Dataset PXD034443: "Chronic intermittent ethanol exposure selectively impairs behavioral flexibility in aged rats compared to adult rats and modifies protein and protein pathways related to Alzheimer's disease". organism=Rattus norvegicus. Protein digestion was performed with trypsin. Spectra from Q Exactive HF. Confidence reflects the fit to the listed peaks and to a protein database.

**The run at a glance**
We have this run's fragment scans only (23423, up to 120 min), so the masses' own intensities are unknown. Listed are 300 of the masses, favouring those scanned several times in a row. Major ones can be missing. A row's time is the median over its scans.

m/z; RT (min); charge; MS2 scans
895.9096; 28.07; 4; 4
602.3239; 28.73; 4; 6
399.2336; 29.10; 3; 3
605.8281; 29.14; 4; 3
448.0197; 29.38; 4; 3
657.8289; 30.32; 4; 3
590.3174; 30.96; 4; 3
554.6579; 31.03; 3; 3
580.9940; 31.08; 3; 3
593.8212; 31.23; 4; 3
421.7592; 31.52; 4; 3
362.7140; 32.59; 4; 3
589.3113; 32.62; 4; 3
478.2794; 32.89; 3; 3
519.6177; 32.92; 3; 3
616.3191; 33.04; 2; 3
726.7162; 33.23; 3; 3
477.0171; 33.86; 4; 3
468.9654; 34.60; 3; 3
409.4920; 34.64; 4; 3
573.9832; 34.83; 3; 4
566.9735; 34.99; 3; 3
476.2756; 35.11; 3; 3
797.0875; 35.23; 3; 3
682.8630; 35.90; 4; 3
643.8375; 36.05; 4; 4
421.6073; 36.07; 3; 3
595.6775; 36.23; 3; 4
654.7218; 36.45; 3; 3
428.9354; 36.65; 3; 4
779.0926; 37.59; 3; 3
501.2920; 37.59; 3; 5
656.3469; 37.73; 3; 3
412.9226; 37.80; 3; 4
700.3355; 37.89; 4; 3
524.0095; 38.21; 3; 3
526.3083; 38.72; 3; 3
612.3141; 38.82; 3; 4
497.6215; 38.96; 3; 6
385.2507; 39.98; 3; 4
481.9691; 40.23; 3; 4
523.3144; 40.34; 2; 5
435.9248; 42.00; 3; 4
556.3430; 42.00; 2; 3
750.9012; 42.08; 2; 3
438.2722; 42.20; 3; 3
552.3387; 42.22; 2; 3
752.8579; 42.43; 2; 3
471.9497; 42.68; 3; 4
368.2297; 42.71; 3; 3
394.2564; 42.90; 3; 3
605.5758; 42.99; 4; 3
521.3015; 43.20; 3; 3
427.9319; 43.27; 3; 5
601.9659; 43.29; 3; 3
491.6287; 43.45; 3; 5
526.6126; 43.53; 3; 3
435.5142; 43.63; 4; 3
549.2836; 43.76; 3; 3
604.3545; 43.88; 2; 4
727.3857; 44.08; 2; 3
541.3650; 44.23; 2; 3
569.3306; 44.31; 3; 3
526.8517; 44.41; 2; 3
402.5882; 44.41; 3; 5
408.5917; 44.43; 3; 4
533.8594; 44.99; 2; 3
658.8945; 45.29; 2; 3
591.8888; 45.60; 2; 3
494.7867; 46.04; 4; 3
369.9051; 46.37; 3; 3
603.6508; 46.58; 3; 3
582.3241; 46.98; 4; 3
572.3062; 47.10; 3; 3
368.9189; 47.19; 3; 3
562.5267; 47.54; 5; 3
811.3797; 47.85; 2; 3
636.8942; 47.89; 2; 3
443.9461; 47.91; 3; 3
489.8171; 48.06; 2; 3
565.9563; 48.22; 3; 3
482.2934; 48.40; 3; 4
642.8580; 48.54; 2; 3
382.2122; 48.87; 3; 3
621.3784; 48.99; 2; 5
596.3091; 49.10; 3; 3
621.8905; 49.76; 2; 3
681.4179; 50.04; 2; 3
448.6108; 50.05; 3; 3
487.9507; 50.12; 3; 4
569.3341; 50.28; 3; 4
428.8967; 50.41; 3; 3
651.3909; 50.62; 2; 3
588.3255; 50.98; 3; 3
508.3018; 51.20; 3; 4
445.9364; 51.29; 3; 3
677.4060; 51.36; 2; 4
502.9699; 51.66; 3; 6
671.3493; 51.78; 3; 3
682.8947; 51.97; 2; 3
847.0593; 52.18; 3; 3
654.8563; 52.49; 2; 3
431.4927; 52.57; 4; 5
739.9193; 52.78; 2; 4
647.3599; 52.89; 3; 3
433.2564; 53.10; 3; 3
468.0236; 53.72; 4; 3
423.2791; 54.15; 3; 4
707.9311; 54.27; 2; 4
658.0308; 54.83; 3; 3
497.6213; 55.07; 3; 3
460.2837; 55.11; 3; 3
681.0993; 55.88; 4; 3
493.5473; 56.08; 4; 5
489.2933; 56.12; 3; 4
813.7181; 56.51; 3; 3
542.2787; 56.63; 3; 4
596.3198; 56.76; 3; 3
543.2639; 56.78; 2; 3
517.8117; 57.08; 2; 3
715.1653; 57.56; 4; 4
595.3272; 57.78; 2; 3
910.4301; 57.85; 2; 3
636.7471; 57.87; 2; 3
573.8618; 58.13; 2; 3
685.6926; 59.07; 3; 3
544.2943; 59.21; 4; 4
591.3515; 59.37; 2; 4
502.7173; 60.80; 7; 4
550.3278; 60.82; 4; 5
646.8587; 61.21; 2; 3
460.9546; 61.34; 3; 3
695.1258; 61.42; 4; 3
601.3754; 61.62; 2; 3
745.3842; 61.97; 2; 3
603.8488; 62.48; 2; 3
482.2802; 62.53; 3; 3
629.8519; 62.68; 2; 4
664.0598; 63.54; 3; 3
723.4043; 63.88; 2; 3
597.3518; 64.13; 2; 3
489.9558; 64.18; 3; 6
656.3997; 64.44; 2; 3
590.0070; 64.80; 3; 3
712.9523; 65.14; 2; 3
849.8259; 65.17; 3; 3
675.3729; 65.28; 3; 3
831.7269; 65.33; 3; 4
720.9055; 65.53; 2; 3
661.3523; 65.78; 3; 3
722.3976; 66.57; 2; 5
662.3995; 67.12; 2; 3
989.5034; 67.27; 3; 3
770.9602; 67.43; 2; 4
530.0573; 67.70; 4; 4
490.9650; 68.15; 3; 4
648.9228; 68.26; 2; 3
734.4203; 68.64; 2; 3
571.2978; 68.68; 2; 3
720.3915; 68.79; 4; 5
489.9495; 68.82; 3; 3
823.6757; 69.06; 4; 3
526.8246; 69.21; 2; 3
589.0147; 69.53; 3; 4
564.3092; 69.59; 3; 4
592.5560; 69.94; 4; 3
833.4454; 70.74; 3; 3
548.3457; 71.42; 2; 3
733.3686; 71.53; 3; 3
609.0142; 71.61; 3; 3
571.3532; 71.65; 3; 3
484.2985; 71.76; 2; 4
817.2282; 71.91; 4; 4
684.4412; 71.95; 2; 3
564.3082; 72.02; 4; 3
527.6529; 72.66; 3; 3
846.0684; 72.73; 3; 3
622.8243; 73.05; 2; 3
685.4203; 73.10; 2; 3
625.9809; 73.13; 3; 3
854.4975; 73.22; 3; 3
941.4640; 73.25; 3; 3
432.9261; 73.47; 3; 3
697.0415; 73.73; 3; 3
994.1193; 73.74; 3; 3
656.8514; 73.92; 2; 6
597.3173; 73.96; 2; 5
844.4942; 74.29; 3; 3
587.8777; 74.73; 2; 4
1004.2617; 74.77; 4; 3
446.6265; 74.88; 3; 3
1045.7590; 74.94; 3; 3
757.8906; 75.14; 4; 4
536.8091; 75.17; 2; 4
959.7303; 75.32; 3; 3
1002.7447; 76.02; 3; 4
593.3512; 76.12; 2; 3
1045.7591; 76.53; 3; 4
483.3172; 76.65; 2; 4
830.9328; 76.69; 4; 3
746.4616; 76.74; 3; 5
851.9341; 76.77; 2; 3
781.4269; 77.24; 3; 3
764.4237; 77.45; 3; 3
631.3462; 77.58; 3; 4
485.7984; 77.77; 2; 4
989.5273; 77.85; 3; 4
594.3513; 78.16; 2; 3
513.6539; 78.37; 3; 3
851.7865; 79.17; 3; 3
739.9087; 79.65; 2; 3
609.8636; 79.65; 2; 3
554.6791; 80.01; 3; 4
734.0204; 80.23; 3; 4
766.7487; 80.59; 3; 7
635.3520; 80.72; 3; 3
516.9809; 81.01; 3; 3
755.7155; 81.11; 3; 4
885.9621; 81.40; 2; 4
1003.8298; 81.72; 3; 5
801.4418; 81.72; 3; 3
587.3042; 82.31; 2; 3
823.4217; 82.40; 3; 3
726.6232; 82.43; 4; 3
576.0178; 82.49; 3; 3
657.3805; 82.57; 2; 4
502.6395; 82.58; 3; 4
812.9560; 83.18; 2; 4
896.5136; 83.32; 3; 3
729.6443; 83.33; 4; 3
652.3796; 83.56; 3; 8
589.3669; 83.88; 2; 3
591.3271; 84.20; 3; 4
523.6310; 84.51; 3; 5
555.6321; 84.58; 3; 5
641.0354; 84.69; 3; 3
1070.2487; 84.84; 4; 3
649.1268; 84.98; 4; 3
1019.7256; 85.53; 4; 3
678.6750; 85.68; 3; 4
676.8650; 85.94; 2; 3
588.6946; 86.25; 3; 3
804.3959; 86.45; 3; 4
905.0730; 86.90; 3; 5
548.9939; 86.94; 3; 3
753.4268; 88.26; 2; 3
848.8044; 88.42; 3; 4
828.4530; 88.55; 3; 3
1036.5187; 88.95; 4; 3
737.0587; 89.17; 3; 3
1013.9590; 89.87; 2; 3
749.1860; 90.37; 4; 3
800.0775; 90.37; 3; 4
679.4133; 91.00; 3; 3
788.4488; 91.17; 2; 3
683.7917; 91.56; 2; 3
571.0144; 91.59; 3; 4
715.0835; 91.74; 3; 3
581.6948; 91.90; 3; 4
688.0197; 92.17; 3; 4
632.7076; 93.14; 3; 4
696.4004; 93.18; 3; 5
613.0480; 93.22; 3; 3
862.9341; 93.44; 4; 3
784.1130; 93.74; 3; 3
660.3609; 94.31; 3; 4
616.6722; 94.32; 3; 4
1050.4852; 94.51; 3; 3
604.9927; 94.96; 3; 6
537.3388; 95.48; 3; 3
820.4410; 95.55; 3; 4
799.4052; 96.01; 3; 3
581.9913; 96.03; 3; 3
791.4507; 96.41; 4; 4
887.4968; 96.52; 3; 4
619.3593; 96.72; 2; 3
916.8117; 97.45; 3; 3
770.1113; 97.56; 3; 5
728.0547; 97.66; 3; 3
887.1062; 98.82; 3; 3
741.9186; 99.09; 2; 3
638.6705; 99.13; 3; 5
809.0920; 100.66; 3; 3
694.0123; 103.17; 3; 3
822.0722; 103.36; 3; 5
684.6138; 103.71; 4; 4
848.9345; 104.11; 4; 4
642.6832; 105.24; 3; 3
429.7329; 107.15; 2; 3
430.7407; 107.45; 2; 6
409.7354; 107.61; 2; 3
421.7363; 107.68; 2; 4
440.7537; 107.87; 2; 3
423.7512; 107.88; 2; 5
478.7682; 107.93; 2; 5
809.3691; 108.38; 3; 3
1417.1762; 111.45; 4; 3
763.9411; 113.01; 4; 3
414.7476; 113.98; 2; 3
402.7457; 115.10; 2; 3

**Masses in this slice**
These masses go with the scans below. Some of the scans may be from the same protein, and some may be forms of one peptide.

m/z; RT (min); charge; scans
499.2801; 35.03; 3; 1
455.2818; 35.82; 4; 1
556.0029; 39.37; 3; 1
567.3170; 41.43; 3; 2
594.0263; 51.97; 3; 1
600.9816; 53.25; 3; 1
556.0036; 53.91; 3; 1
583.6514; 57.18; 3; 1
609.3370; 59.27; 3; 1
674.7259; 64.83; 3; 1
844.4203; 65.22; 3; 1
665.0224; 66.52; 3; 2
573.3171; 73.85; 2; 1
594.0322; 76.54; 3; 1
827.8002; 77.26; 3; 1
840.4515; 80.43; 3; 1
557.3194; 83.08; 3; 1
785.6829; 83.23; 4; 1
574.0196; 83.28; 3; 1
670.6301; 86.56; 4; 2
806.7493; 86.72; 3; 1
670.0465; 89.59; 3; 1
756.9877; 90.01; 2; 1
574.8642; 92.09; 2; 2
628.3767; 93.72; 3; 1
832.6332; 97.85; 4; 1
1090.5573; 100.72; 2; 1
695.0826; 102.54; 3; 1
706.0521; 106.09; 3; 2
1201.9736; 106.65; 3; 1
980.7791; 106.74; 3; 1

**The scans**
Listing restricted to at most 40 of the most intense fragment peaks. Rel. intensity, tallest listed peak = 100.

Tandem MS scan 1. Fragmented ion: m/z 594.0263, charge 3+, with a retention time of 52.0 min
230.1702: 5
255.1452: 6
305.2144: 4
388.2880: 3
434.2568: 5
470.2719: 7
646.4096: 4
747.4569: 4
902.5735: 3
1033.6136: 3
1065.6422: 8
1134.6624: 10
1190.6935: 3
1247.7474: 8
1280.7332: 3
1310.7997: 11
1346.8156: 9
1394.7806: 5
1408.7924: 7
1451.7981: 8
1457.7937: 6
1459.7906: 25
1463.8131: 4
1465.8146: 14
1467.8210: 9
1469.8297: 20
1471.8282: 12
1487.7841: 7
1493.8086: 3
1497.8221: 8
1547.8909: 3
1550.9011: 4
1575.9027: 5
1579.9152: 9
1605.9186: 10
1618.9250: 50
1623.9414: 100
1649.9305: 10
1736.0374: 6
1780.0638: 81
Peptide: (tmtpro)-EVITMK(tmtpro)PTPR (high, 90%)
Protein: Microtubule-associated protein 9 (Map9, D3ZAG3)
Marked peaks: 255.1452: y2-NH3 | 305.2144: intact tag | 434.2568: b1 | 470.2719: y4 | 646.4096: b3 | 747.4569: b4 | 902.5735: y5 | 1033.6136: y6 | 1134.6624: y7 | 1247.7474: y8 | 1310.7997: b6 | 1346.8156: y9 | 1780.0638: p

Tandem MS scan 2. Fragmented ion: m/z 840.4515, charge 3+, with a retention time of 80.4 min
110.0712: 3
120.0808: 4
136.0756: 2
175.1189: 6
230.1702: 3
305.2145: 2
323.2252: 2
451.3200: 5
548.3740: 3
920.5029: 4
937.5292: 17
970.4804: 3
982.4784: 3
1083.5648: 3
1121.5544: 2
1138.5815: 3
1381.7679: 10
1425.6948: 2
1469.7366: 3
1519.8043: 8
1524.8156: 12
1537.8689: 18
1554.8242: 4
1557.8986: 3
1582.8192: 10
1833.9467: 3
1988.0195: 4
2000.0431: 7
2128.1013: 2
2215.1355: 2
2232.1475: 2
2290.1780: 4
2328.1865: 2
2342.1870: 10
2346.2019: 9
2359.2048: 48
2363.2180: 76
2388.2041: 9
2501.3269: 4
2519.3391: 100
Peptide: (tmtpro)-SQPSYDRPSFLPPGPGLMLR (very high, 99%)
Protein: SH3 and multiple ankyrin repeat domains protein 1 (Shank1, Q9WV48)
Marked peaks: 120.0808: imm. F | 136.0756: imm. Y | 175.1189: y1 | 305.2145: intact tag | 920.5029: y9-NH3 | 937.5292: y9 | 982.4784: b6 | 1121.5544: b7-NH3 | 1138.5815: b7 | 1381.7679: y13 | 1469.7366: b10 | 1537.8689: y14 | 1554.8242: a11 | 1582.8192: b11 | 1833.9467: b14 | 1988.0195: b16 | 2000.0431: y18 | 2128.1013: y19 | 2215.1355: b18-NH3 | 2232.1475: b18 | 2328.1865: b19-NH3 | 2519.3391: p

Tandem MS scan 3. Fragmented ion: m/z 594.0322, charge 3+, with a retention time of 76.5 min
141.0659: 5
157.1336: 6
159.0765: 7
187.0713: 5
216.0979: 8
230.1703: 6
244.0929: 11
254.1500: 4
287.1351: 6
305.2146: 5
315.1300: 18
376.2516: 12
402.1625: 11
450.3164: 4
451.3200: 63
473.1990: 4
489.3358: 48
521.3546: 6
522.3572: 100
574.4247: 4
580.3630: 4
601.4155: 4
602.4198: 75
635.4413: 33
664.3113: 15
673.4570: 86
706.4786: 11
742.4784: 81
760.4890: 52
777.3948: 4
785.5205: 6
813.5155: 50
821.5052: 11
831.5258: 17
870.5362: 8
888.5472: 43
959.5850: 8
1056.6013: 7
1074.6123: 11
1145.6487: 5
Peptide: (tmtpro)-ALIASAGADALAK(tmtpro) (very high, 99%)
Protein: Striatin 4 (Strn4, A0A8I6AK86)
Marked peaks: 141.0659: internal-AS-H2O | 159.0765: internal-AS | 187.0713: internal-AD | 216.0979: internal-SAG | 244.0929: internal-GAD | 287.1351: internal-ASAG | 305.2146: intact tag | 315.1300: internal-AGAD | 376.2516: b1 | 451.3200: y1 | 489.3358: b2 | 522.3572: y2 | 574.4247: a3 | 602.4198: b3 | 635.4413: y3 | 673.4570: b4 | 706.4786: y4 | 742.4784: b5-H2O | 760.4890: b5 | 813.5155: b6-H2O | 821.5052: y5 | 831.5258: b6 | 870.5362: b7-H2O | 888.5472: b7 | 959.5850: b8 | 1056.6013: b9-H2O | 1074.6123: b9 | 1145.6487: b10

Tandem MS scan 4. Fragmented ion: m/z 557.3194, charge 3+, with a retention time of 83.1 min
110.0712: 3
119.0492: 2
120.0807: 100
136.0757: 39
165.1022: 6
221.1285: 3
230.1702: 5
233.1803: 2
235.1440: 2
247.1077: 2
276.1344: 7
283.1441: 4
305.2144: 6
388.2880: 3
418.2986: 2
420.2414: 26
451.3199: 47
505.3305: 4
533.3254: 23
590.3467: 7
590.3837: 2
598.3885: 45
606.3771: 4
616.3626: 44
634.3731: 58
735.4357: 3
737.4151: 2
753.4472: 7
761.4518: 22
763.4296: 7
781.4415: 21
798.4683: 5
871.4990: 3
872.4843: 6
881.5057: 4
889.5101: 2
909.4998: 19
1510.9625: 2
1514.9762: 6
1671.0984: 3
Peptide: (tmtpro)-DITFQYFK(tmtpro) (very high, 99%)
Protein: Calcipressin-1 (Rcan1, Q6IN33)
Marked peaks: 120.0807: imm. F | 136.0757: imm. Y | 276.1344: internal-FQ | 305.2144: intact tag | 420.2414: b1 | 451.3199: y1 | 505.3305: a2 | 533.3254: b2 | 598.3885: y2 | 606.3771: a3 | 616.3626: b3-H2O | 634.3731: b3 | 753.4472: a4 | 761.4518: y3 | 763.4296: b4-H2O | 781.4415: b4 | 871.4990: y4-H2O | 872.4843: y4-NH3 | 881.5057: a5 | 889.5101: y4 | 909.4998: b5

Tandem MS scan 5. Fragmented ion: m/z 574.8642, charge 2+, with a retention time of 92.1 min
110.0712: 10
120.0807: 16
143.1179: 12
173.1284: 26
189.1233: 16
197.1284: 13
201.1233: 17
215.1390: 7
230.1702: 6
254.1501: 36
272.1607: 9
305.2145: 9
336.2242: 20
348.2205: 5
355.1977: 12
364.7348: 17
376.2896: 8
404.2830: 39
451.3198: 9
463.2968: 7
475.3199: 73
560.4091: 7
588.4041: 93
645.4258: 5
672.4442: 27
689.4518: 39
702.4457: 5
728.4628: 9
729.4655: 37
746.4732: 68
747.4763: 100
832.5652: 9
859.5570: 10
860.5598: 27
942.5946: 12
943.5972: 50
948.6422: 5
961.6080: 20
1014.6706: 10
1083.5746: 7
Peptide: (tmtpro)-VALTGLTVA (very high, 99%)
Protein: ATP synthase F(1) complex catalytic subunit beta, mitochondrial (Atp5f1b, P10719)
Marked peaks: 173.1284: internal-TV-CO | 189.1233: y2 | 197.1284: internal-LT-H2O | 201.1233: internal-TV | 215.1390: internal-LT | 272.1607: y3-H2O | 305.2145: intact tag | 376.2896: a1 | 404.2830: b1 | 475.3199: b2 | 560.4091: a3 | 588.4041: b3 | 689.4518: b4 | 728.4628: b5-H2O | 746.4732: b5 | 859.5570: b6 | 942.5946: b7-H2O

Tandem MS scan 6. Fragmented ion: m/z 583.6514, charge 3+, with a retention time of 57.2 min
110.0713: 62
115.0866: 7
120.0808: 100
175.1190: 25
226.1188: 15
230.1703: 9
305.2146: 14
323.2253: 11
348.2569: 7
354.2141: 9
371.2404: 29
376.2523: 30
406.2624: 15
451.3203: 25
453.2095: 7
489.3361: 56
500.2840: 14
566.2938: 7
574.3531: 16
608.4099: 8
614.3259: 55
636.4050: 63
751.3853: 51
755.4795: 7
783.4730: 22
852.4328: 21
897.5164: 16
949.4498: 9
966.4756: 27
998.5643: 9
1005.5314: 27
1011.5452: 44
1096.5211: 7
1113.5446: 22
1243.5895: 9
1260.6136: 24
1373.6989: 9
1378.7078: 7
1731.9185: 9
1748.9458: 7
Peptide: (tmtpro)-AIFFNTHNEPVR (very high, 99%)
Protein: Exopolyphosphatase PRUNE1 (Prune1, Q6AYG3)
Marked peaks: 110.0713: imm. H | 120.0808: imm. F | 175.1190: y1 | 305.2146: intact tag | 348.2569: a1 | 354.2141: y3-NH3 | 371.2404: y3 | 376.2523: b1 | 489.3361: b2 | 500.2840: y4 | 608.4099: a3 | 614.3259: y5 | 636.4050: b3 | 751.3853: y6 | 755.4795: a4 | 783.4730: b4 | 852.4328: y7 | 897.5164: b5 | 949.4498: y8-NH3 | 966.4756: y8 | 998.5643: b6 | 1096.5211: y9-NH3 | 1113.5446: y9 | 1243.5895: y10-NH3 | 1260.6136: y10 | 1373.6989: y11 | 1378.7078: b9 | 1748.9458: p

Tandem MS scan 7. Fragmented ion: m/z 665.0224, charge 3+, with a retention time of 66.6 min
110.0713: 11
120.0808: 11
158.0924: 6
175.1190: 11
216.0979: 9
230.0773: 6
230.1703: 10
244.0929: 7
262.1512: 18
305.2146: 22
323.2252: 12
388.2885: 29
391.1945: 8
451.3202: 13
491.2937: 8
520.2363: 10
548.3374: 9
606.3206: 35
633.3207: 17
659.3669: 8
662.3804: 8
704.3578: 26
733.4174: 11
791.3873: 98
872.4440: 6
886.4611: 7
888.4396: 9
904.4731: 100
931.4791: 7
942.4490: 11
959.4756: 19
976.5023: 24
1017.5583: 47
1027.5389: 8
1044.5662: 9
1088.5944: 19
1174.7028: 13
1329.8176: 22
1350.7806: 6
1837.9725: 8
Peptide: NEK(tmtpro)DNALLSAIEESR (very high, 99%)
Protein: Nuclear pore complex protein Nup93 (Nup93, Q66HC5)
Marked peaks: 158.0924: y1-NH3 | 175.1190: y1 | 216.0979: a2 | 230.0773: internal-DN | 244.0929: b2 | 262.1512: y2 | 305.2146: intact tag | 391.1945: y3 | 520.2363: y4 | 548.3374: internal-K(tmtpro)D | 633.3207: y5 | 659.3669: b3-NH3 | 662.3804: internal-K(tmtpro)DN | 704.3578: y6 | 733.4174: internal-K(tmtpro)DNA | 791.3873: y7 | 886.4611: y8-H2O | 888.4396: b5-NH3 | 904.4731: y8 | 959.4756: b6-NH3 | 976.5023: b6 | 1017.5583: y9 | 1088.5944: y10

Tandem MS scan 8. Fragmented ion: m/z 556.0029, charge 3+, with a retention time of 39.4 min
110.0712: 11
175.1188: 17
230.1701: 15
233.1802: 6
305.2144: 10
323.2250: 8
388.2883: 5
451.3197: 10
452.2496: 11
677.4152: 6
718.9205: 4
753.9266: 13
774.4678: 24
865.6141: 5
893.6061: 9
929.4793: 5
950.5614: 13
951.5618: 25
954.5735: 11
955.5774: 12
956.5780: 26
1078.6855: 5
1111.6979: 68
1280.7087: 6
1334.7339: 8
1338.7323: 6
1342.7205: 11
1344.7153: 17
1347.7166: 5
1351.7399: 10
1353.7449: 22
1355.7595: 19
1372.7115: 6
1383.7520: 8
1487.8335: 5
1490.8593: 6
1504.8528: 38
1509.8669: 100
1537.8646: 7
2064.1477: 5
Peptide: (tmtpro)-K(tmtpro)LNNLNADR (high, 90%)
Protein: Leucine-rich repeat-containing protein 1 (Lrrc1, G3V6R4)
Marked peaks: 175.1188: y1 | 305.2144: intact tag | 929.4793: y8 | 1078.6855: b4

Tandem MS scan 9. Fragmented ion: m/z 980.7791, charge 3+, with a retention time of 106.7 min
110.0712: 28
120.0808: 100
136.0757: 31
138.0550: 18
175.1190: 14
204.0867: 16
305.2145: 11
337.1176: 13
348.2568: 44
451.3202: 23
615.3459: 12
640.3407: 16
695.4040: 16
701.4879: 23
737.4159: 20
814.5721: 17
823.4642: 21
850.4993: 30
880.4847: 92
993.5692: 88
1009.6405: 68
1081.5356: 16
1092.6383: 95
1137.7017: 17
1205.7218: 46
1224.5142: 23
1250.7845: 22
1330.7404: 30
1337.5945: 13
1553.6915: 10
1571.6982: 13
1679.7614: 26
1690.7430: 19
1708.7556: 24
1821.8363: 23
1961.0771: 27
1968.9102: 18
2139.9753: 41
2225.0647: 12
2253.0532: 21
Peptide: (tmtpro)-EGSGGGGGMDDIFSHIFGGGLFGFM(ox)GN (high, 90%)
Protein: DnaJ homolog subfamily A member 2 (Dnaja2, O35824)
Marked peaks: 110.0712: imm. H | 120.0808: imm. F | 305.2145: intact tag | 337.1176: y3 | 1224.5142: b11 | 1337.5945: b12 | 1553.6915: b14-H2O | 1571.6982: b14 | 1690.7430: b15-H2O | 1708.7556: b15 | 1821.8363: b16 | 1968.9102: b17 | 2139.9753: b20 | 2225.0647: a21 | 2253.0532: b21

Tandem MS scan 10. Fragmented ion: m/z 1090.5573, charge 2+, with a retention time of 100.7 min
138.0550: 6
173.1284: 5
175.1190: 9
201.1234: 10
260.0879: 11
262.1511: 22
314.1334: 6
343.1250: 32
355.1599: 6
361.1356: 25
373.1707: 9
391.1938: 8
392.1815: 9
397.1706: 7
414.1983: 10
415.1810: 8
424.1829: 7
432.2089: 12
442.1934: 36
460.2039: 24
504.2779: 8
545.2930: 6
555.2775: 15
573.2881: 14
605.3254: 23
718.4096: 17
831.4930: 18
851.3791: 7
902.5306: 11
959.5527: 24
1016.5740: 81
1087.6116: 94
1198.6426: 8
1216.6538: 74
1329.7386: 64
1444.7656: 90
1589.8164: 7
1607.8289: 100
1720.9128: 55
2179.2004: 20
Peptide: SGDTVLYDLEAGGALLTLESR (very high, 99%)
Protein: Striatin 4 (Strn4, A0A8I6AK86)
Marked peaks: 173.1284: internal-TV-CO | 175.1190: y1 | 201.1234: internal-TV | 260.0879: b3 | 262.1511: y2 | 343.1250: b4-H2O | 361.1356: b4 | 373.1707: internal-GDTV | 391.1938: y3 | 392.1815: internal-LYD | 432.2089: a5 | 442.1934: b5-H2O | 460.2039: b5 | 504.2779: y4 | 545.2930: a6 | 555.2775: b6-H2O | 573.2881: b6 | 605.3254: y5 | 718.4096: y6 | 831.4930: y7 | 851.3791: b8 | 902.5306: y8 | 959.5527: y9 | 1016.5740: y10 | 1087.6116: y11 | 1198.6426: y12-H2O | 1216.6538: y12 | 1329.7386: y13 | 1444.7656: y14 | 1589.8164: y15-H2O | 1607.8289: y15 | 1720.9128: y16

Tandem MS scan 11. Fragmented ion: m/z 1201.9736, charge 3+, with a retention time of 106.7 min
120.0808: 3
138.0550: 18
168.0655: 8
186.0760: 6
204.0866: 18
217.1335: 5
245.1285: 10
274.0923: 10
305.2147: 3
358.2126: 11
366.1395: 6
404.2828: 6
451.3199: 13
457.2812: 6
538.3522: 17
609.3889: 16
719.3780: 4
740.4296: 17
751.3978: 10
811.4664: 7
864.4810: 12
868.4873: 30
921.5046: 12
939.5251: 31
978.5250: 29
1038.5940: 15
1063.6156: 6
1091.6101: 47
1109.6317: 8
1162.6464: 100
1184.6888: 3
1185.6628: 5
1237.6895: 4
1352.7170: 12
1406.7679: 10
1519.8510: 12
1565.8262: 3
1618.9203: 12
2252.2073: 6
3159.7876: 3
Peptide: (tmtpro)-VSMELGGLAPFIVFDSANVDQAVAGAMASK(tmtpro) (very high, 99%)
Protein: Succinate-semialdehyde dehydrogenase, mitochondrial (Aldh5a1, P51650)
Marked peaks: 120.0808: imm. F | 217.1335: internal-PF-CO | 245.1285: internal-PF | 305.2147: intact tag | 358.2126: internal-PFI | 404.2828: b1 | 451.3199: y1 | 457.2812: internal-PFIV | 538.3522: y2 | 609.3889: y3 | 719.3780: internal-PFIVFD | 740.4296: y4 | 751.3978: b4 | 811.4664: y5 | 864.4810: b5 | 868.4873: y6 | 921.5046: b6 | 939.5251: y7 | 978.5250: b7 | 1038.5940: y8 | 1063.6156: a8 | 1091.6101: b8 | 1109.6317: y9 | 1162.6464: b9 | 1237.6895: y10 | 1352.7170: y11 | 1406.7679: b11 | 1519.8510: b12 | 1565.8262: y13 | 1618.9203: b13 | 2252.2073: b19

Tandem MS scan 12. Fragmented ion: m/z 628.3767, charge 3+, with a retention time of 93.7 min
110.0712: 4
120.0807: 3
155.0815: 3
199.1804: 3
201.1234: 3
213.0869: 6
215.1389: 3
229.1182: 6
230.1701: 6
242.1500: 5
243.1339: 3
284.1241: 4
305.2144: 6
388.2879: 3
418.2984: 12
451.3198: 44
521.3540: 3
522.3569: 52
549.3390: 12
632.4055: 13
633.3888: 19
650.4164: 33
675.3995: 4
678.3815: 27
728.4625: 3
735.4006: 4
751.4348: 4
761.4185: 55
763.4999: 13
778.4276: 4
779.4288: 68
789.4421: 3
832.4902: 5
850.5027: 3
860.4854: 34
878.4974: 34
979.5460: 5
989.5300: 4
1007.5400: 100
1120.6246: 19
Peptide: (tmtpro)-LMETVELLQAK(tmtpro) (very high, 99%)
Protein: Dynactin subunit 2 (Dctn2, Q6AYH5)
Marked peaks: 201.1234: internal-TV | 215.1389: internal-EL-CO | 229.1182: internal-VE | 242.1500: internal-LQ | 243.1339: internal-EL | 305.2144: intact tag | 418.2984: b1 | 451.3198: y1 | 522.3569: y2 | 549.3390: b2 | 632.4055: y3-H2O | 633.3888: y3-NH3 | 650.4164: y3 | 678.3815: b3 | 751.4348: a4 | 761.4185: b4-H2O | 763.4999: y4 | 779.4288: b4 | 850.5027: a5 | 860.4854: b5-H2O | 878.4974: b5 | 979.5460: a6 | 989.5300: b6-H2O | 1007.5400: b6 | 1120.6246: b7

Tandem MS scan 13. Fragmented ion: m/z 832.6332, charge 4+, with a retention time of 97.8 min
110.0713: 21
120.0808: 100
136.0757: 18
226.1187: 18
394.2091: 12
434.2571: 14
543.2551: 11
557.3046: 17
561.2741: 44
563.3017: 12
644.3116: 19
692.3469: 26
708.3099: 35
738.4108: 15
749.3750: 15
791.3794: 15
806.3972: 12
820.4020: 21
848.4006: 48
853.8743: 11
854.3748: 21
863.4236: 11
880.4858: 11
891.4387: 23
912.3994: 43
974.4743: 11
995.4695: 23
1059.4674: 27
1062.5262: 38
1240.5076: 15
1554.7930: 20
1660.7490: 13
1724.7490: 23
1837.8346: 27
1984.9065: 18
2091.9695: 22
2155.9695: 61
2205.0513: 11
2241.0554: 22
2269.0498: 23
Peptide: (tmtpro)-EGSGGGGGM(ox)DDIFSHIFGGGLFGFM(ox)GNQSR (high, 90%)
Protein: DnaJ homolog subfamily A member 2 (Dnaja2, O35824)
Marked peaks: 110.0713: imm. H | 120.0808: imm. F | 434.2571: b1 | 561.2741: y5 | 644.3116: y6-CH4SO | 692.3469: b5 | 708.3099: y6 | 749.3750: b6 | 791.3794: y7-CH4SO | 806.3972: b7 | 848.4006: y8-CH4SO | 853.8743: b15-H2O^2 | 854.3748: b15-H2O^2 iso1 | 863.4236: b8 | 912.3994: y8 | 995.4695: y9-CH4SO | 1059.4674: y9 | 1240.5076: b11 | 1660.7490: b15-CH4SO | 1724.7490: b15 | 1837.8346: b16 | 1984.9065: b17 | 2091.9695: b20-CH4SO | 2155.9695: b20 | 2205.0513: b21-CH4SO | 2241.0554: a21 | 2269.0498: b21

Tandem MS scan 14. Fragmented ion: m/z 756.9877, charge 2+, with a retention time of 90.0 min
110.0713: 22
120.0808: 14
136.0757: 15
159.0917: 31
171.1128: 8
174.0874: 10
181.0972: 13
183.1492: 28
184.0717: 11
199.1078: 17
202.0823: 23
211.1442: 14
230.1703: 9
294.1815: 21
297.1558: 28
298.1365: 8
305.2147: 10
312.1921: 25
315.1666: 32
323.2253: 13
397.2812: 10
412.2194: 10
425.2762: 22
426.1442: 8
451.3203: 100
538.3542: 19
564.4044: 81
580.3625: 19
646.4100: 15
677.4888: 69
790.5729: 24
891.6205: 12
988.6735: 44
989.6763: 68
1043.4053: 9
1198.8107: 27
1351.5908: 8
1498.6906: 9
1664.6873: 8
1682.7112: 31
Peptide: NSIPIPTIIIK(tmtpro) (very high, 99%)
Protein: SH3 and multiple ankyrin repeat domains protein 1 (Shank1, Q9WV48)
Marked peaks: 171.1128: internal-PT-CO | 174.0874: a2 | 181.0972: internal-PT-H2O | 183.1492: internal-IP-CO | 184.0717: b2-H2O | 199.1078: internal-PT | 202.0823: b2 | 211.1442: internal-IP | 294.1815: internal-IPT-H2O | 297.1558: b3-H2O | 298.1365: b3-NH3 | 305.2147: intact tag | 312.1921: internal-IPT | 315.1666: b3 | 412.2194: b4 | 425.2762: internal-IPTI | 451.3203: y1 | 564.4044: y2 | 677.4888: y3 | 790.5729: y4 | 891.6205: y5 | 988.6735: y6 | 1198.8107: y8

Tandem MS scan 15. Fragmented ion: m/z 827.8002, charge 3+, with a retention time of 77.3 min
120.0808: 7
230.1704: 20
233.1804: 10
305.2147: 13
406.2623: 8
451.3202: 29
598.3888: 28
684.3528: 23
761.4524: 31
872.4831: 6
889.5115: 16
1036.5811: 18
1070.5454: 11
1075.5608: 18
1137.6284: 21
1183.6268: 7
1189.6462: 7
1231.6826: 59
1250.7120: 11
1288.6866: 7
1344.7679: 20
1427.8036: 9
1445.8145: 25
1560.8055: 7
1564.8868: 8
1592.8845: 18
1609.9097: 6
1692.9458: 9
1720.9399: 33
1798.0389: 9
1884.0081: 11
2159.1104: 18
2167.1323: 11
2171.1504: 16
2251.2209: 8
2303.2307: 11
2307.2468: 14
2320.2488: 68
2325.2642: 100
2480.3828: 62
Relative to scan 4, the neutral mass is about 811.44 Da heavier. Recurring here: scan 4's y1, y2, y3 and y4. Moved by the same mass: that scan's b1 to 1231.6826 (b5 here), b2 to 1344.7679 (b6 here), b3 to 1445.8145 (b7 here), b4 to 1592.8845 (b8 here), b5 to 1720.9399 (b9 here).
Peptide: (tmtpro)-TYDK(tmtpro)DITFQYFK(tmtpro) (very high, 99%)
Protein: Calcipressin-1 (Rcan1, Q6IN33)
Marked peaks: 120.0808: imm. F | 305.2147: intact tag | 406.2623: b1 | 451.3202: y1 | 598.3888: y2 | 684.3528: b3 | 761.4524: y3 | 872.4831: y4-NH3 | 889.5115: y4 | 1036.5811: y5 | 1137.6284: y6 | 1231.6826: b5 | 1250.7120: y7 | 1344.7679: b6 | 1427.8036: b7-H2O | 1445.8145: b7 | 1564.8868: a8 | 1592.8845: b8 | 1692.9458: a9 | 1720.9399: b9 | 1798.0389: y9 | 1884.0081: b10

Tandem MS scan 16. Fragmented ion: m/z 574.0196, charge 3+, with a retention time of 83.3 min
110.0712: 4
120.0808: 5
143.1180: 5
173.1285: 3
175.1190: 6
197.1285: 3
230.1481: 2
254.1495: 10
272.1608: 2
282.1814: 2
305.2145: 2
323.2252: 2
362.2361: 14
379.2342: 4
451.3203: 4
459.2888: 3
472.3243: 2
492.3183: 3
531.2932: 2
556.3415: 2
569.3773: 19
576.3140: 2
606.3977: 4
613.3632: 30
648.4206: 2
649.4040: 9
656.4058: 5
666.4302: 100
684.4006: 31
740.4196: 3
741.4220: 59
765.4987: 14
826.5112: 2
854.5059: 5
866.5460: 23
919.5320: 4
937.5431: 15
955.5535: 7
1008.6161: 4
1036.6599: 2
Peptide: (tmtpro)-GPPGAGLTVPPALLR (very high, 99%)
Protein: SH3 and multiple ankyrin repeat domains protein 1 (Shank1, Q9WV48)
Marked peaks: 175.1190: y1 | 197.1285: internal-VP | 254.1495: internal-GLT-H2O | 272.1608: internal-GLT | 282.1814: internal-PAL | 305.2145: intact tag | 362.2361: b1 | 379.2342: internal-PPAL | 459.2888: b2 | 472.3243: y4 | 492.3183: internal-PPALL | 556.3415: b3 | 569.3773: y5 | 613.3632: b4 | 649.4040: y6-NH3 | 656.4058: a5 | 666.4302: y6 | 684.4006: b5 | 741.4220: b6 | 765.4987: y7 | 826.5112: a7 | 854.5059: b7 | 866.5460: y8 | 937.5431: b8-H2O | 955.5535: b8 | 1036.6599: y10

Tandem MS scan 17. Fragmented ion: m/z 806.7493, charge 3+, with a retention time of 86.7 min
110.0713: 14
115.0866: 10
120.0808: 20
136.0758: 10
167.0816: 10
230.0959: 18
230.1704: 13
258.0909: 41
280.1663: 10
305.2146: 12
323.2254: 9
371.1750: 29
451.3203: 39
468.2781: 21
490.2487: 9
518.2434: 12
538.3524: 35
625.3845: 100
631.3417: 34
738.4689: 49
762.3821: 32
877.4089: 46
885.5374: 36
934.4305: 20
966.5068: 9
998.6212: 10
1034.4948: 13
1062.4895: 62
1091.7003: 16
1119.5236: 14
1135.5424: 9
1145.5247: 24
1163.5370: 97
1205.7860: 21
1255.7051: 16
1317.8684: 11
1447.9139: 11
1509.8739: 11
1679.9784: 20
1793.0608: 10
Peptide: (tmtpro)-YYMDGQTPC(cam)LFISSK(tmtpro) (very high, 99%)
Protein: Mitochondrial Rho GTPase 2 (Rhot2, Q7TSA0)
Marked peaks: 120.0808: imm. F | 136.0758: imm. Y | 230.0959: internal-PC(cam)-CO | 258.0909: internal-PC(cam) | 305.2146: intact tag | 371.1750: internal-PC(cam)L | 451.3203: y1 | 468.2781: b1 | 518.2434: internal-PC(cam)LF | 538.3524: y2 | 625.3845: y3 | 631.3417: b2 | 738.4689: y4 | 762.3821: b3 | 877.4089: b4 | 885.5374: y5 | 934.4305: b5 | 998.6212: y6 | 1034.4948: a6 | 1062.4895: b6 | 1135.5424: a7 | 1145.5247: b7-H2O | 1163.5370: b7 | 1255.7051: y8

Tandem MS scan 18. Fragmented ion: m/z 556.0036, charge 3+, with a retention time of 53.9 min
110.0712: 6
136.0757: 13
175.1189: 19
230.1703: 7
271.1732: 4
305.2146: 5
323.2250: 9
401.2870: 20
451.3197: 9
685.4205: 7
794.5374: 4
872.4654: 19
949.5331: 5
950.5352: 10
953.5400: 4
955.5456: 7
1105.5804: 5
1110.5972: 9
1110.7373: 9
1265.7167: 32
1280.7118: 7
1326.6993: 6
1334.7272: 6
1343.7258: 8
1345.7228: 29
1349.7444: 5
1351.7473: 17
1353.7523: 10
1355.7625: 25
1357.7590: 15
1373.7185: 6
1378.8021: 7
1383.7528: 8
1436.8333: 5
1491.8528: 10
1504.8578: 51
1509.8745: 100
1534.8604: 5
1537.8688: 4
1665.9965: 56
Peptide: (tmtpro)-GK(tmtpro)PAMGDIIR (high, 90%)
Protein: Nuclear FMR1 interacting protein 2 (Nufip2, D3ZC82)
Marked peaks: 175.1189: y1 | 271.1732: y2-NH3 | 305.2146: intact tag | 401.2870: y3 | 794.5374: b2 | 872.4654: y8 | 1265.7167: b7 | 1378.8021: b8 | 1665.9965: p

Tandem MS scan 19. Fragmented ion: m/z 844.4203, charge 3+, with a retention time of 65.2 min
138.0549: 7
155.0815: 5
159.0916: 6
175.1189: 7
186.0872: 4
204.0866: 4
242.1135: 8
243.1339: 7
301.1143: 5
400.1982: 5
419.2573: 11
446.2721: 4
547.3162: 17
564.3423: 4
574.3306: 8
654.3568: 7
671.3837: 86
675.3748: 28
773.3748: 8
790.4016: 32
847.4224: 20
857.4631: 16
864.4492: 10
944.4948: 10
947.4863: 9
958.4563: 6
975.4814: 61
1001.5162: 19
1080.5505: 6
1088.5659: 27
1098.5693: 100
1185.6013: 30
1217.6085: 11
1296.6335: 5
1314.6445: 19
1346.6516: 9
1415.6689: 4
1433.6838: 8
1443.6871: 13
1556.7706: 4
Peptide: (tmtpro)-NQQDGQLEESPGSWPGAGTIR (very high, 99%)
Protein: Mannose-1-phosphate guanylyltransferase regulatory subunit alpha (Gmppa, Q5XIC1)
Marked peaks: 155.0815: internal-PG | 159.0916: imm. W | 175.1189: y1 | 186.0872: internal-GQ | 242.1135: internal-SPG | 243.1339: internal-LE | 301.1143: internal-QDG | 419.2573: b1 | 446.2721: y4 | 547.3162: b2 | 574.3306: y6 | 654.3568: y7-NH3 | 671.3837: y7 | 675.3748: b3 | 773.3748: b4-NH3 | 790.4016: b4 | 847.4224: b5 | 857.4631: y8 | 944.4948: y9 | 947.4863: a6 | 958.4563: b6-NH3 | 975.4814: b6 | 1001.5162: y10 | 1080.5505: y11-H2O | 1088.5659: b7 | 1098.5693: y11 | 1185.6013: y12 | 1217.6085: b8 | 1296.6335: y13-H2O | 1314.6445: y13 | 1346.6516: b9 | 1415.6689: b10-H2O | 1433.6838: b10 | 1443.6871: y14 | 1556.7706: y15

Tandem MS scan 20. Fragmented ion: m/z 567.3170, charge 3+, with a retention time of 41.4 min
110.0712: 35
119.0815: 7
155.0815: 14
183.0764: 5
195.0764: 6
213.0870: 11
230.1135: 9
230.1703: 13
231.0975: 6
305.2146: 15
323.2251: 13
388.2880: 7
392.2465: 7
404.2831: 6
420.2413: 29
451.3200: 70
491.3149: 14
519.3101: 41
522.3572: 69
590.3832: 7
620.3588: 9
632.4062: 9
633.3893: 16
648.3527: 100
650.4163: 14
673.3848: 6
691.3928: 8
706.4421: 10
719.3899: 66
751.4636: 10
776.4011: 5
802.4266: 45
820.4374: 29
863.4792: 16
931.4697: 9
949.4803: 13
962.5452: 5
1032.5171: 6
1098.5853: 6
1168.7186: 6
Peptide: (tmtpro)-DVEATETQAK(tmtpro) (very high, 99%)
Protein: Transforming growth factor, beta receptor associated protein 1 (Tgfbrap1, A0A0G2JV19)
Marked peaks: 213.0870: internal-TE-H2O | 230.1135: internal-TQ | 231.0975: internal-TE | 305.2146: intact tag | 392.2465: a1 | 420.2413: b1 | 451.3200: y1 | 491.3149: a2 | 519.3101: b2 | 522.3572: y2 | 620.3588: a3 | 632.4062: y3-H2O | 633.3893: y3-NH3 | 648.3527: b3 | 650.4163: y3 | 691.3928: a4 | 719.3899: b4 | 751.4636: y4 | 802.4266: b5-H2O | 820.4374: b5 | 863.4792: y5-NH3 | 931.4697: b6-H2O | 949.4803: b6 | 1032.5171: b7-H2O

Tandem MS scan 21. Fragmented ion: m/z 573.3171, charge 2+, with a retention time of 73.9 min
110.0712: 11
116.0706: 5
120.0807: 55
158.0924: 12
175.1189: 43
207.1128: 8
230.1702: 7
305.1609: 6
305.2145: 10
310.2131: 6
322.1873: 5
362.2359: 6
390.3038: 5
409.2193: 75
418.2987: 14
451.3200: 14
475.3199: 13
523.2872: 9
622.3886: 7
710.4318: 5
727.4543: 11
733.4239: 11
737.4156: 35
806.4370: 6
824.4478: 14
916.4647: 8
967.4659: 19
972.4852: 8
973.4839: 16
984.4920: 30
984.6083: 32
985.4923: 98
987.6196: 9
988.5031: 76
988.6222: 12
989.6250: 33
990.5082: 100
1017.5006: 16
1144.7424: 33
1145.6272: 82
Peptide: (tmtpro)-GLFDSFR (very high, 99%)
Protein: Biorientation of chromosomes in cell division protein 1 (Bod1, Q6AYJ2)
Marked peaks: 120.0807: imm. F | 158.0924: y1-NH3 | 175.1189: y1 | 305.1609: y2-NH3 | 305.2145: intact tag | 322.1873: y2 | 362.2359: b1 | 409.2193: y3 | 475.3199: b2 | 622.3886: b3 | 737.4156: b4 | 806.4370: b5-H2O | 824.4478: b5 | 1145.6272: p

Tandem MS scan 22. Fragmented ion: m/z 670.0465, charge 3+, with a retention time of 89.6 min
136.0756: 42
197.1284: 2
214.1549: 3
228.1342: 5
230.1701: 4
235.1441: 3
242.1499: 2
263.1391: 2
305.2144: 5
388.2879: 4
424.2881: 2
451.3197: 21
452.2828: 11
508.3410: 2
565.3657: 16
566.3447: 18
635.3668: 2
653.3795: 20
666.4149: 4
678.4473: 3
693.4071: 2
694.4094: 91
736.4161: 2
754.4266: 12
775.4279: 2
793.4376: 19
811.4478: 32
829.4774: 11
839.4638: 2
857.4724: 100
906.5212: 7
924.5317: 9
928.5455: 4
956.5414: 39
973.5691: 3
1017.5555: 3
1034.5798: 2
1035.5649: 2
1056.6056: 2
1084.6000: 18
Peptide: (tmtpro)-FLEYVQLGTSDK(tmtpro) (very high, 99%)
Protein: SH3 and multiple ankyrin repeat domains protein 1 (Shank1, Q9WV48)
Marked peaks: 136.0756: imm. Y | 214.1549: internal-QL-CO | 228.1342: internal-VQ | 235.1441: internal-YV-CO | 242.1499: internal-QL | 263.1391: internal-YV | 305.2144: intact tag | 424.2881: a1 | 451.3197: y1 | 452.2828: b1 | 565.3657: b2 | 566.3447: y2 | 635.3668: y3-H2O | 653.3795: y3 | 666.4149: a3 | 694.4094: b3 | 736.4161: y4-H2O | 754.4266: y4 | 793.4376: y5-H2O | 811.4478: y5 | 829.4774: a4 | 839.4638: b4-H2O | 857.4724: b4 | 906.5212: y6-H2O | 924.5317: y6 | 928.5455: a5 | 956.5414: b5 | 1034.5798: y7-H2O | 1035.5649: y7-NH3 | 1056.6056: a6 | 1084.6000: b6

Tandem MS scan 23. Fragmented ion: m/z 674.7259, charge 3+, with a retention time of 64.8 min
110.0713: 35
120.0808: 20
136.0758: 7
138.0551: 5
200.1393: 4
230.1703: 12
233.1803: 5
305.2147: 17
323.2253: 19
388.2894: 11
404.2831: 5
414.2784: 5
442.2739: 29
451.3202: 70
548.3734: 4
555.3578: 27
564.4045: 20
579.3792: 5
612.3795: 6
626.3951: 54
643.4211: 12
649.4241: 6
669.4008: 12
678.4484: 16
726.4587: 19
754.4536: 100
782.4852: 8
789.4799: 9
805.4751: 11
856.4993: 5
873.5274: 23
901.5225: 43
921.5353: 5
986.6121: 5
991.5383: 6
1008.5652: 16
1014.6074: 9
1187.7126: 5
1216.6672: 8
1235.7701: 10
Peptide: (tmtpro)-HLAQFISDQNIK(tmtpro) (very high, 99%)
Protein: 6-phosphofructo-2-kinase/fructose-2,6-bisphosphatase 4 (Pfkfb4, P25114)
Marked peaks: 110.0713: imm. H | 120.0808: imm. F | 305.2147: intact tag | 414.2784: a1 | 442.2739: b1 | 451.3202: y1 | 555.3578: b2 | 564.4045: y2 | 626.3951: b3 | 678.4484: y3 | 726.4587: a4 | 754.4536: b4 | 789.4799: y4-NH3 | 873.5274: a5 | 901.5225: b5 | 921.5353: y5 | 986.6121: a6 | 991.5383: y6-NH3 | 1008.5652: y6 | 1014.6074: b6 | 1216.6672: b8

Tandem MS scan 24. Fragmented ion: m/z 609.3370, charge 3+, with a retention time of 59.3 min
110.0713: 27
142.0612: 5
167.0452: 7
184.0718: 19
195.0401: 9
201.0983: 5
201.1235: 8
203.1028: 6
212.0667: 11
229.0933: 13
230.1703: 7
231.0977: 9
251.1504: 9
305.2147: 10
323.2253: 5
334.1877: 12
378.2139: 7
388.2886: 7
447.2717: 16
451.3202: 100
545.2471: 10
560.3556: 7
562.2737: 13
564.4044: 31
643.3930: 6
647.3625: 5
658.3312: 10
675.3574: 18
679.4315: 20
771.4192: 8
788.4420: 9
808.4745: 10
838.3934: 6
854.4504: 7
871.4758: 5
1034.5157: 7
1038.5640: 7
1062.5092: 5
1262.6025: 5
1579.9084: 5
Peptide: NNPVHLITEEDLK(tmtpro) (very high, 99%)
Protein: E3 UFM1-protein ligase 1 (Ufl1, B2GV24)
Marked peaks: 110.0713: imm. H | 201.0983: a2 | 203.1028: internal-TE-CO | 212.0667: b2-NH3 | 229.0933: b2 | 231.0977: internal-TE | 251.1504: internal-HL | 305.2147: intact tag | 334.1877: internal-PVH | 447.2717: internal-PVHL | 451.3202: y1 | 545.2471: b5-NH3 | 560.3556: internal-PVHLI | 562.2737: b5 | 564.4044: y2 | 647.3625: a6 | 658.3312: b6-NH3 | 675.3574: b6 | 679.4315: y3 | 771.4192: b7-NH3 | 788.4420: b7 | 808.4745: y4 | 871.4758: b8-H2O | 1038.5640: y6 | 1262.6025: b11 | 1579.9084: y11-H2O

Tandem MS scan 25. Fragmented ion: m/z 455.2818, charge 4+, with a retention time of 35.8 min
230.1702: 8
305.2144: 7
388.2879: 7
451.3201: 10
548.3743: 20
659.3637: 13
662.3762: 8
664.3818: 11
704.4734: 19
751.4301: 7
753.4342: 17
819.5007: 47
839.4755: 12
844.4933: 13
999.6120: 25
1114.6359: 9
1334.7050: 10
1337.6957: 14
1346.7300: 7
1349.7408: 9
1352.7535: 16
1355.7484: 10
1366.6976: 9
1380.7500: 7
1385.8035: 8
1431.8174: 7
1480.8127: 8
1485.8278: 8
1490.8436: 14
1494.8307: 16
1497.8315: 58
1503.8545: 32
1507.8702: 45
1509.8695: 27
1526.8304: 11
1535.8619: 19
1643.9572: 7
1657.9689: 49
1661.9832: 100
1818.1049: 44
Peptide: (tmtpro)-K(tmtpro)FDDRPK(tmtpro) (very high, 99%)
Protein: Nuclear FMR1 interacting protein 2 (Nufip2, D3ZC82)
Marked peaks: 305.2144: intact tag | 451.3201: y1 | 548.3743: y2 | 704.4734: y3 | 819.5007: y4 | 999.6120: b3 | 1114.6359: b4 | 1818.1049: p

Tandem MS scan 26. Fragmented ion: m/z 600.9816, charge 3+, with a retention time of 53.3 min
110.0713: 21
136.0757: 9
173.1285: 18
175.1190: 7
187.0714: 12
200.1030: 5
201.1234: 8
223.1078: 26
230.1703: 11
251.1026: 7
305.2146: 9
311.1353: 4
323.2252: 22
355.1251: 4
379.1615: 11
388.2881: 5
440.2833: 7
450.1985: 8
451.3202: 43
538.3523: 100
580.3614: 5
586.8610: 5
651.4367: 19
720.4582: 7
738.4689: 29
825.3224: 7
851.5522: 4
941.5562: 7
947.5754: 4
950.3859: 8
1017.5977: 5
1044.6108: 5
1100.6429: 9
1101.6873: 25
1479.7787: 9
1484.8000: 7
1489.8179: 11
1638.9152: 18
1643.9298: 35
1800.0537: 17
Peptide: SYQAQGEGEISLSK(tmtpro) (very high, 99%)
Protein: SH3 and multiple ankyrin repeat domains protein 1 (Shank1, Q9WV48)
Marked peaks: 136.0757: imm. Y | 173.1285: internal-IS-CO | 187.0714: internal-GE | 200.1030: internal-QA | 201.1234: internal-IS | 223.1078: a2 | 251.1026: b2 | 305.2146: intact tag | 379.1615: b3 | 450.1985: b4 | 451.3202: y1 | 538.3523: y2 | 651.4367: y3 | 720.4582: y4-H2O | 738.4689: y4 | 851.5522: y5 | 950.3859: b9

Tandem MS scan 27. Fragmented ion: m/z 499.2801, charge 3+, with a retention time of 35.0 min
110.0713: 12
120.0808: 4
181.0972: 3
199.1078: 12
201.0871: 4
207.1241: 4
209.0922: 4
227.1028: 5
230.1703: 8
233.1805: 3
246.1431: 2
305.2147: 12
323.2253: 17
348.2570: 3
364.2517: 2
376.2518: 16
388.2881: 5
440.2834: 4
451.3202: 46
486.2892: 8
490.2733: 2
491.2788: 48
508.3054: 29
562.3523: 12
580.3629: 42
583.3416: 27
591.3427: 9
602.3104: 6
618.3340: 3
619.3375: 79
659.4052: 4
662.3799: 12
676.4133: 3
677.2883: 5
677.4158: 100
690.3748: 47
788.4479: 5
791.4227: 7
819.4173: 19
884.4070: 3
Peptide: (tmtpro)-ADQAEPEK(tmtpro) (very high, 99%)
Protein: Proton-coupled zinc antiporter SLC30A1 (Slc30a1, Q62720)
Marked peaks: 199.1078: internal-EP-CO | 201.0871: internal-AE | 209.0922: internal-EP-H2O | 227.1028: internal-EP | 305.2147: intact tag | 348.2570: a1 | 376.2518: b1 | 451.3202: y1 | 491.2788: b2 | 562.3523: y2-H2O | 580.3629: y2 | 591.3427: a3 | 602.3104: b3-NH3 | 619.3375: b3 | 659.4052: y3-H2O | 662.3799: a4 | 677.4158: y3 | 690.3748: b4 | 788.4479: y4-H2O | 791.4227: a5 | 819.4173: b5

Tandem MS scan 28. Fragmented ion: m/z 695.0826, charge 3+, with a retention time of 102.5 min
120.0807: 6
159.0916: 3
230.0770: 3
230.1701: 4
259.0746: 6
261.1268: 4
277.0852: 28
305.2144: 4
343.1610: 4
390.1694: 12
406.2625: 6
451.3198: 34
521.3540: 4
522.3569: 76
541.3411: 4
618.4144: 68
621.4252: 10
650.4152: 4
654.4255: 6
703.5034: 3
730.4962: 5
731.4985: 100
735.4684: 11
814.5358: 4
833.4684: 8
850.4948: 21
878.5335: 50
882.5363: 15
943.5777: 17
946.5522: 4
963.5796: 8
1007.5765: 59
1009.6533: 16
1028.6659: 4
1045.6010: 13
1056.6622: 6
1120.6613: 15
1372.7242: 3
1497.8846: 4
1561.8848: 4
Peptide: (tmtpro)-TVLIM(ox)ELIN(deam)NVAK(tmtpro) (high, 95%); else (tmtpro)-TVLIM(ox)ELINN(deam)VAK(tmtpro) (very low, 5%)
Protein: ATP synthase F(1) complex catalytic subunit beta, mitochondrial (Atp5f1b, P10719)
Marked peaks, taking the likeliest candidate: 230.0770: internal-N(deam)N | 259.0746: internal-M(ox)E-H2O | 261.1268: internal-IM(ox) | 277.0852: internal-M(ox)E | 305.2144: intact tag | 343.1610: internal-IN(deam)N | 390.1694: internal-IM(ox)E | 406.2625: b1 | 451.3198: y1 | 522.3569: y2 | 618.4144: b3 | 621.4252: y3 | 703.5034: a4 | 731.4985: b4 | 735.4684: y4 | 814.5358: b5-CH4SO | 833.4684: y5-NH3 | 850.4948: y5 | 878.5335: b5 | 943.5777: b6-CH4SO | 946.5522: y6-NH3 | 963.5796: y6 | 1007.5765: b6 | 1056.6622: b7-CH4SO | 1120.6613: b7 | 1497.8846: b11-CH4SO | 1561.8848: b11

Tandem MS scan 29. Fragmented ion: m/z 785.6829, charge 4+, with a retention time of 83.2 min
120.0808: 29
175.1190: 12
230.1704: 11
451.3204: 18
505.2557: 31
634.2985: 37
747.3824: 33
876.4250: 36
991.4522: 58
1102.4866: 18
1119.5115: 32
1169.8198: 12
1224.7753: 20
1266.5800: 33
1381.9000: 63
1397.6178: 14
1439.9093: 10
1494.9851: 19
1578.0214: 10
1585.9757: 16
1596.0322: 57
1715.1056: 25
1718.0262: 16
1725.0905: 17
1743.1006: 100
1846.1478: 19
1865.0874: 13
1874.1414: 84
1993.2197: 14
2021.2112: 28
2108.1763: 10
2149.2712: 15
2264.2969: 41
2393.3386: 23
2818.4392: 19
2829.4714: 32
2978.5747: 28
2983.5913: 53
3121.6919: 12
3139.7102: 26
Peptide: (tmtpro)-K(tmtpro)K(tmtpro)PDITFMFQDEIEGC(cam)LR (very high, 99%)
Protein: E3 UFM1-protein ligase 1 (Ufl1, B2GV24)
Marked peaks: 120.0808: imm. F | 175.1190: y1 | 505.2557: y4 | 634.2985: y5 | 747.3824: y6 | 876.4250: y7 | 991.4522: y8 | 1102.4866: y9-NH3 | 1119.5115: y9 | 1169.8198: b2 | 1266.5800: y10 | 1381.9000: b4 | 1397.6178: y11 | 1494.9851: b5 | 1578.0214: b6-H2O | 1596.0322: b6 | 1715.1056: a7 | 1725.0905: b7-H2O | 1743.1006: b7 | 1846.1478: a8 | 1874.1414: b8 | 1993.2197: a9 | 2021.2112: b9 | 2149.2712: b10 | 2264.2969: b11 | 2393.3386: b12 | 3139.7102: p

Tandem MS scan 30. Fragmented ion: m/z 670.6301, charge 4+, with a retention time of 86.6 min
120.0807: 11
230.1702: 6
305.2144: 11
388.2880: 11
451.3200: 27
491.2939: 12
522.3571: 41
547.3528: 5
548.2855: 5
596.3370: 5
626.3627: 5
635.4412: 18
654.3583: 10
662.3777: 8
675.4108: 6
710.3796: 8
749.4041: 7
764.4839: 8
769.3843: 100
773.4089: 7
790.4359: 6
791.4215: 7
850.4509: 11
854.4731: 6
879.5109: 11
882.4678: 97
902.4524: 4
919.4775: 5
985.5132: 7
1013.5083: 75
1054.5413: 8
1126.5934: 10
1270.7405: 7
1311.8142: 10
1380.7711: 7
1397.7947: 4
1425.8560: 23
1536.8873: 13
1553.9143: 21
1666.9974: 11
Peptide: (tmtpro)-WYDLMIQNK(tmtpro)DELAK(tmtpro) (very high, 99%)
Protein: Succinate-semialdehyde dehydrogenase, mitochondrial (Aldh5a1, P51650)
Marked peaks: 305.2144: intact tag | 451.3200: y1 | 491.2939: b1 | 522.3571: y2 | 547.3528: internal-NK(tmtpro) | 626.3627: a2 | 635.4412: y3 | 654.3583: b2 | 662.3777: internal-NK(tmtpro)D | 675.4108: internal-QNK(tmtpro) | 764.4839: y4 | 769.3843: b3 | 790.4359: internal-QNK(tmtpro)D | 791.4215: internal-NK(tmtpro)DE | 854.4731: a4 | 879.5109: y5 | 882.4678: b4 | 985.5132: a5 | 1013.5083: b5 | 1126.5934: b6 | 1311.8142: y6 | 1425.8560: y7 | 1536.8873: y8-NH3 | 1553.9143: y8 | 1666.9974: y9

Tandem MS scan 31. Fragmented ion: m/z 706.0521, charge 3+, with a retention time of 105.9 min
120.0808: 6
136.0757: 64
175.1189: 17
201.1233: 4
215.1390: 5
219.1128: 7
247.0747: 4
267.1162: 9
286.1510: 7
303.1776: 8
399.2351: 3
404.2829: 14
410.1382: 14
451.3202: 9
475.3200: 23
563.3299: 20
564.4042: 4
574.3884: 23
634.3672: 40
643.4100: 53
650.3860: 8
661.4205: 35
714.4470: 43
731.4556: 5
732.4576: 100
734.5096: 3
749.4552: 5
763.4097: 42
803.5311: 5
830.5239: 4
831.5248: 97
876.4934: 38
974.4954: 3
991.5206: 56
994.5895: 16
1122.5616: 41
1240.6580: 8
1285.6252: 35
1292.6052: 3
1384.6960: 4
Peptide: (tmtpro)-VAVSAVYMDLEAFLQR (very high, 99%)
Protein: Exopolyphosphatase PRUNE1 (Prune1, Q6AYG3)
Marked peaks: 120.0808: imm. F | 136.0757: imm. Y | 175.1189: y1 | 219.1128: internal-AF | 247.0747: internal-MD | 286.1510: y2-NH3 | 303.1776: y2 | 399.2351: y3-NH3 | 404.2829: b1 | 410.1382: internal-YMD | 475.3200: b2 | 563.3299: y4 | 574.3884: b3 | 634.3672: y5 | 643.4100: b4-H2O | 661.4205: b4 | 714.4470: b5-H2O | 732.4576: b5 | 763.4097: y6 | 803.5311: a6 | 831.5248: b6 | 876.4934: y7 | 974.4954: y8-NH3 | 991.5206: y8 | 994.5895: b7 | 1122.5616: y9 | 1240.6580: b9 | 1285.6252: y10 | 1384.6960: y11

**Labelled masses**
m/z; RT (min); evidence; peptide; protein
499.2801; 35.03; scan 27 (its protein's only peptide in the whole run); (tmtpro)-ADQAEPEK(tmtpro); Slc30a1 (rests on one peptide)
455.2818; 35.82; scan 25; (tmtpro)-K(tmtpro)FDDRPK(tmtpro); Nufip2
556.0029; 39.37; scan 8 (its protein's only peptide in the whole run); (tmtpro)-K(tmtpro)LNNLNADR; Lrrc1 (rests on one peptide)
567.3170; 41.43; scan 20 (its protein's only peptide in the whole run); (tmtpro)-DVEATETQAK(tmtpro); Tgfbrap1 (rests on one peptide)
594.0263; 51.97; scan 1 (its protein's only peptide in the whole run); (tmtpro)-EVITMK(tmtpro)PTPR; Map9 (rests on one peptide)
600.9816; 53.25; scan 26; SYQAQGEGEISLSK(tmtpro); Shank1
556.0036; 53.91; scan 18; (tmtpro)-GK(tmtpro)PAMGDIIR; Nufip2
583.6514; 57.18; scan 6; (tmtpro)-AIFFNTHNEPVR; Prune1
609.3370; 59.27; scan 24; NNPVHLITEEDLK(tmtpro); Ufl1
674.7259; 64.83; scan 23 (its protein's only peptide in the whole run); (tmtpro)-HLAQFISDQNIK(tmtpro); Pfkfb4 (rests on one peptide)
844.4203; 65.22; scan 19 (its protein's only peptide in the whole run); (tmtpro)-NQQDGQLEESPGSWPGAGTIR; Gmppa (rests on one peptide)
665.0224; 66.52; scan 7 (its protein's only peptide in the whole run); NEK(tmtpro)DNALLSAIEESR; Nup93 (rests on one peptide)
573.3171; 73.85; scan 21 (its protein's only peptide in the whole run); (tmtpro)-GLFDSFR; Bod1 (rests on one peptide)
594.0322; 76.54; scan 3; (tmtpro)-ALIASAGADALAK(tmtpro); Strn4
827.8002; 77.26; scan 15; (tmtpro)-TYDK(tmtpro)DITFQYFK(tmtpro); Rcan1
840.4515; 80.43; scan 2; (tmtpro)-SQPSYDRPSFLPPGPGLMLR; Shank1
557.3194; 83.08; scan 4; (tmtpro)-DITFQYFK(tmtpro); Rcan1
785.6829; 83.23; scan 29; (tmtpro)-K(tmtpro)K(tmtpro)PDITFMFQDEIEGC(cam)LR; Ufl1
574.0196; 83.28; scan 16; (tmtpro)-GPPGAGLTVPPALLR; Shank1
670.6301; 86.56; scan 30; (tmtpro)-WYDLMIQNK(tmtpro)DELAK(tmtpro); Aldh5a1
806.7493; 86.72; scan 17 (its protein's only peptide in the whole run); (tmtpro)-YYMDGQTPC(cam)LFISSK(tmtpro); Rhot2 (rests on one peptide)
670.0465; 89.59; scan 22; (tmtpro)-FLEYVQLGTSDK(tmtpro); Shank1
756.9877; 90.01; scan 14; NSIPIPTIIIK(tmtpro); Shank1
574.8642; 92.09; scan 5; (tmtpro)-VALTGLTVA; Atp5f1b
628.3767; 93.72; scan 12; (tmtpro)-LMETVELLQAK(tmtpro); Dctn2
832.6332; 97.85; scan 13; (tmtpro)-EGSGGGGGM(ox)DDIFSHIFGGGLFGFM(ox)GNQSR; Dnaja2
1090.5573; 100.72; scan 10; SGDTVLYDLEAGGALLTLESR; Strn4
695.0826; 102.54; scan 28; (tmtpro)-TVLIM(ox)ELIN(deam)NVAK(tmtpro) (site uncertain); Atp5f1b
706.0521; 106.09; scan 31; (tmtpro)-VAVSAVYMDLEAFLQR; Prune1
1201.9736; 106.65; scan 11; (tmtpro)-VSMELGGLAPFIVFDSANVDQAVAGAMASK(tmtpro); Aldh5a1
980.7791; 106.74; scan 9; (tmtpro)-EGSGGGGGMDDIFSHIFGGGLFGFM(ox)GN; Dnaja2

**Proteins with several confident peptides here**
- Scans 2, 14, 16, 22 and 26: 5 peptides of SH3 and multiple ankyrin repeat domains protein 1 (Shank1, Q9WV48). These scans cover residues 183-194, 422-436, 564-577, 876-895 and 1158-1168 of its 2167 residues.
- Scans 3 and 10: 2 peptides of Striatin 4 (Strn4, A0A8I6AK86). These scans cover residues 618-638 and 744-756 of its 759 residues.
- Scans 4 and 15: 2 peptides of Calcipressin-1 (Rcan1, Q6IN33). These scans cover residues 38-49 of its 199 residues.
- Scans 5 and 28: 2 peptides of ATP synthase F(1) complex catalytic subunit beta, mitochondrial (Atp5f1b, P10719). These scans cover residues 213-225 and 282-290 of its 529 residues.
- Scans 6 and 31: 2 peptides of Exopolyphosphatase PRUNE1 (Prune1, Q6AYG3). These scans cover residues 248-263 and 286-297 of its 454 residues.
- Scans 9 and 13: 2 peptides of DnaJ homolog subfamily A member 2 (Dnaja2, O35824). These scans cover residues 76-105 of its 412 residues.
- Scans 11 and 30: 2 peptides of Succinate-semialdehyde dehydrogenase, mitochondrial (Aldh5a1, P51650). These scans cover residues 115-128 and 291-320 of its 523 residues.
- Scans 18 and 25: 2 peptides of Nuclear FMR1 interacting protein 2 (Nufip2, D3ZC82). These scans cover residues 291-300 and 313-319 of its 691 residues.
- Scans 24 and 29: 2 peptides of E3 UFM1-protein ligase 1 (Ufl1, B2GV24). These scans cover residues 390-402 and 470-487 of its 793 residues.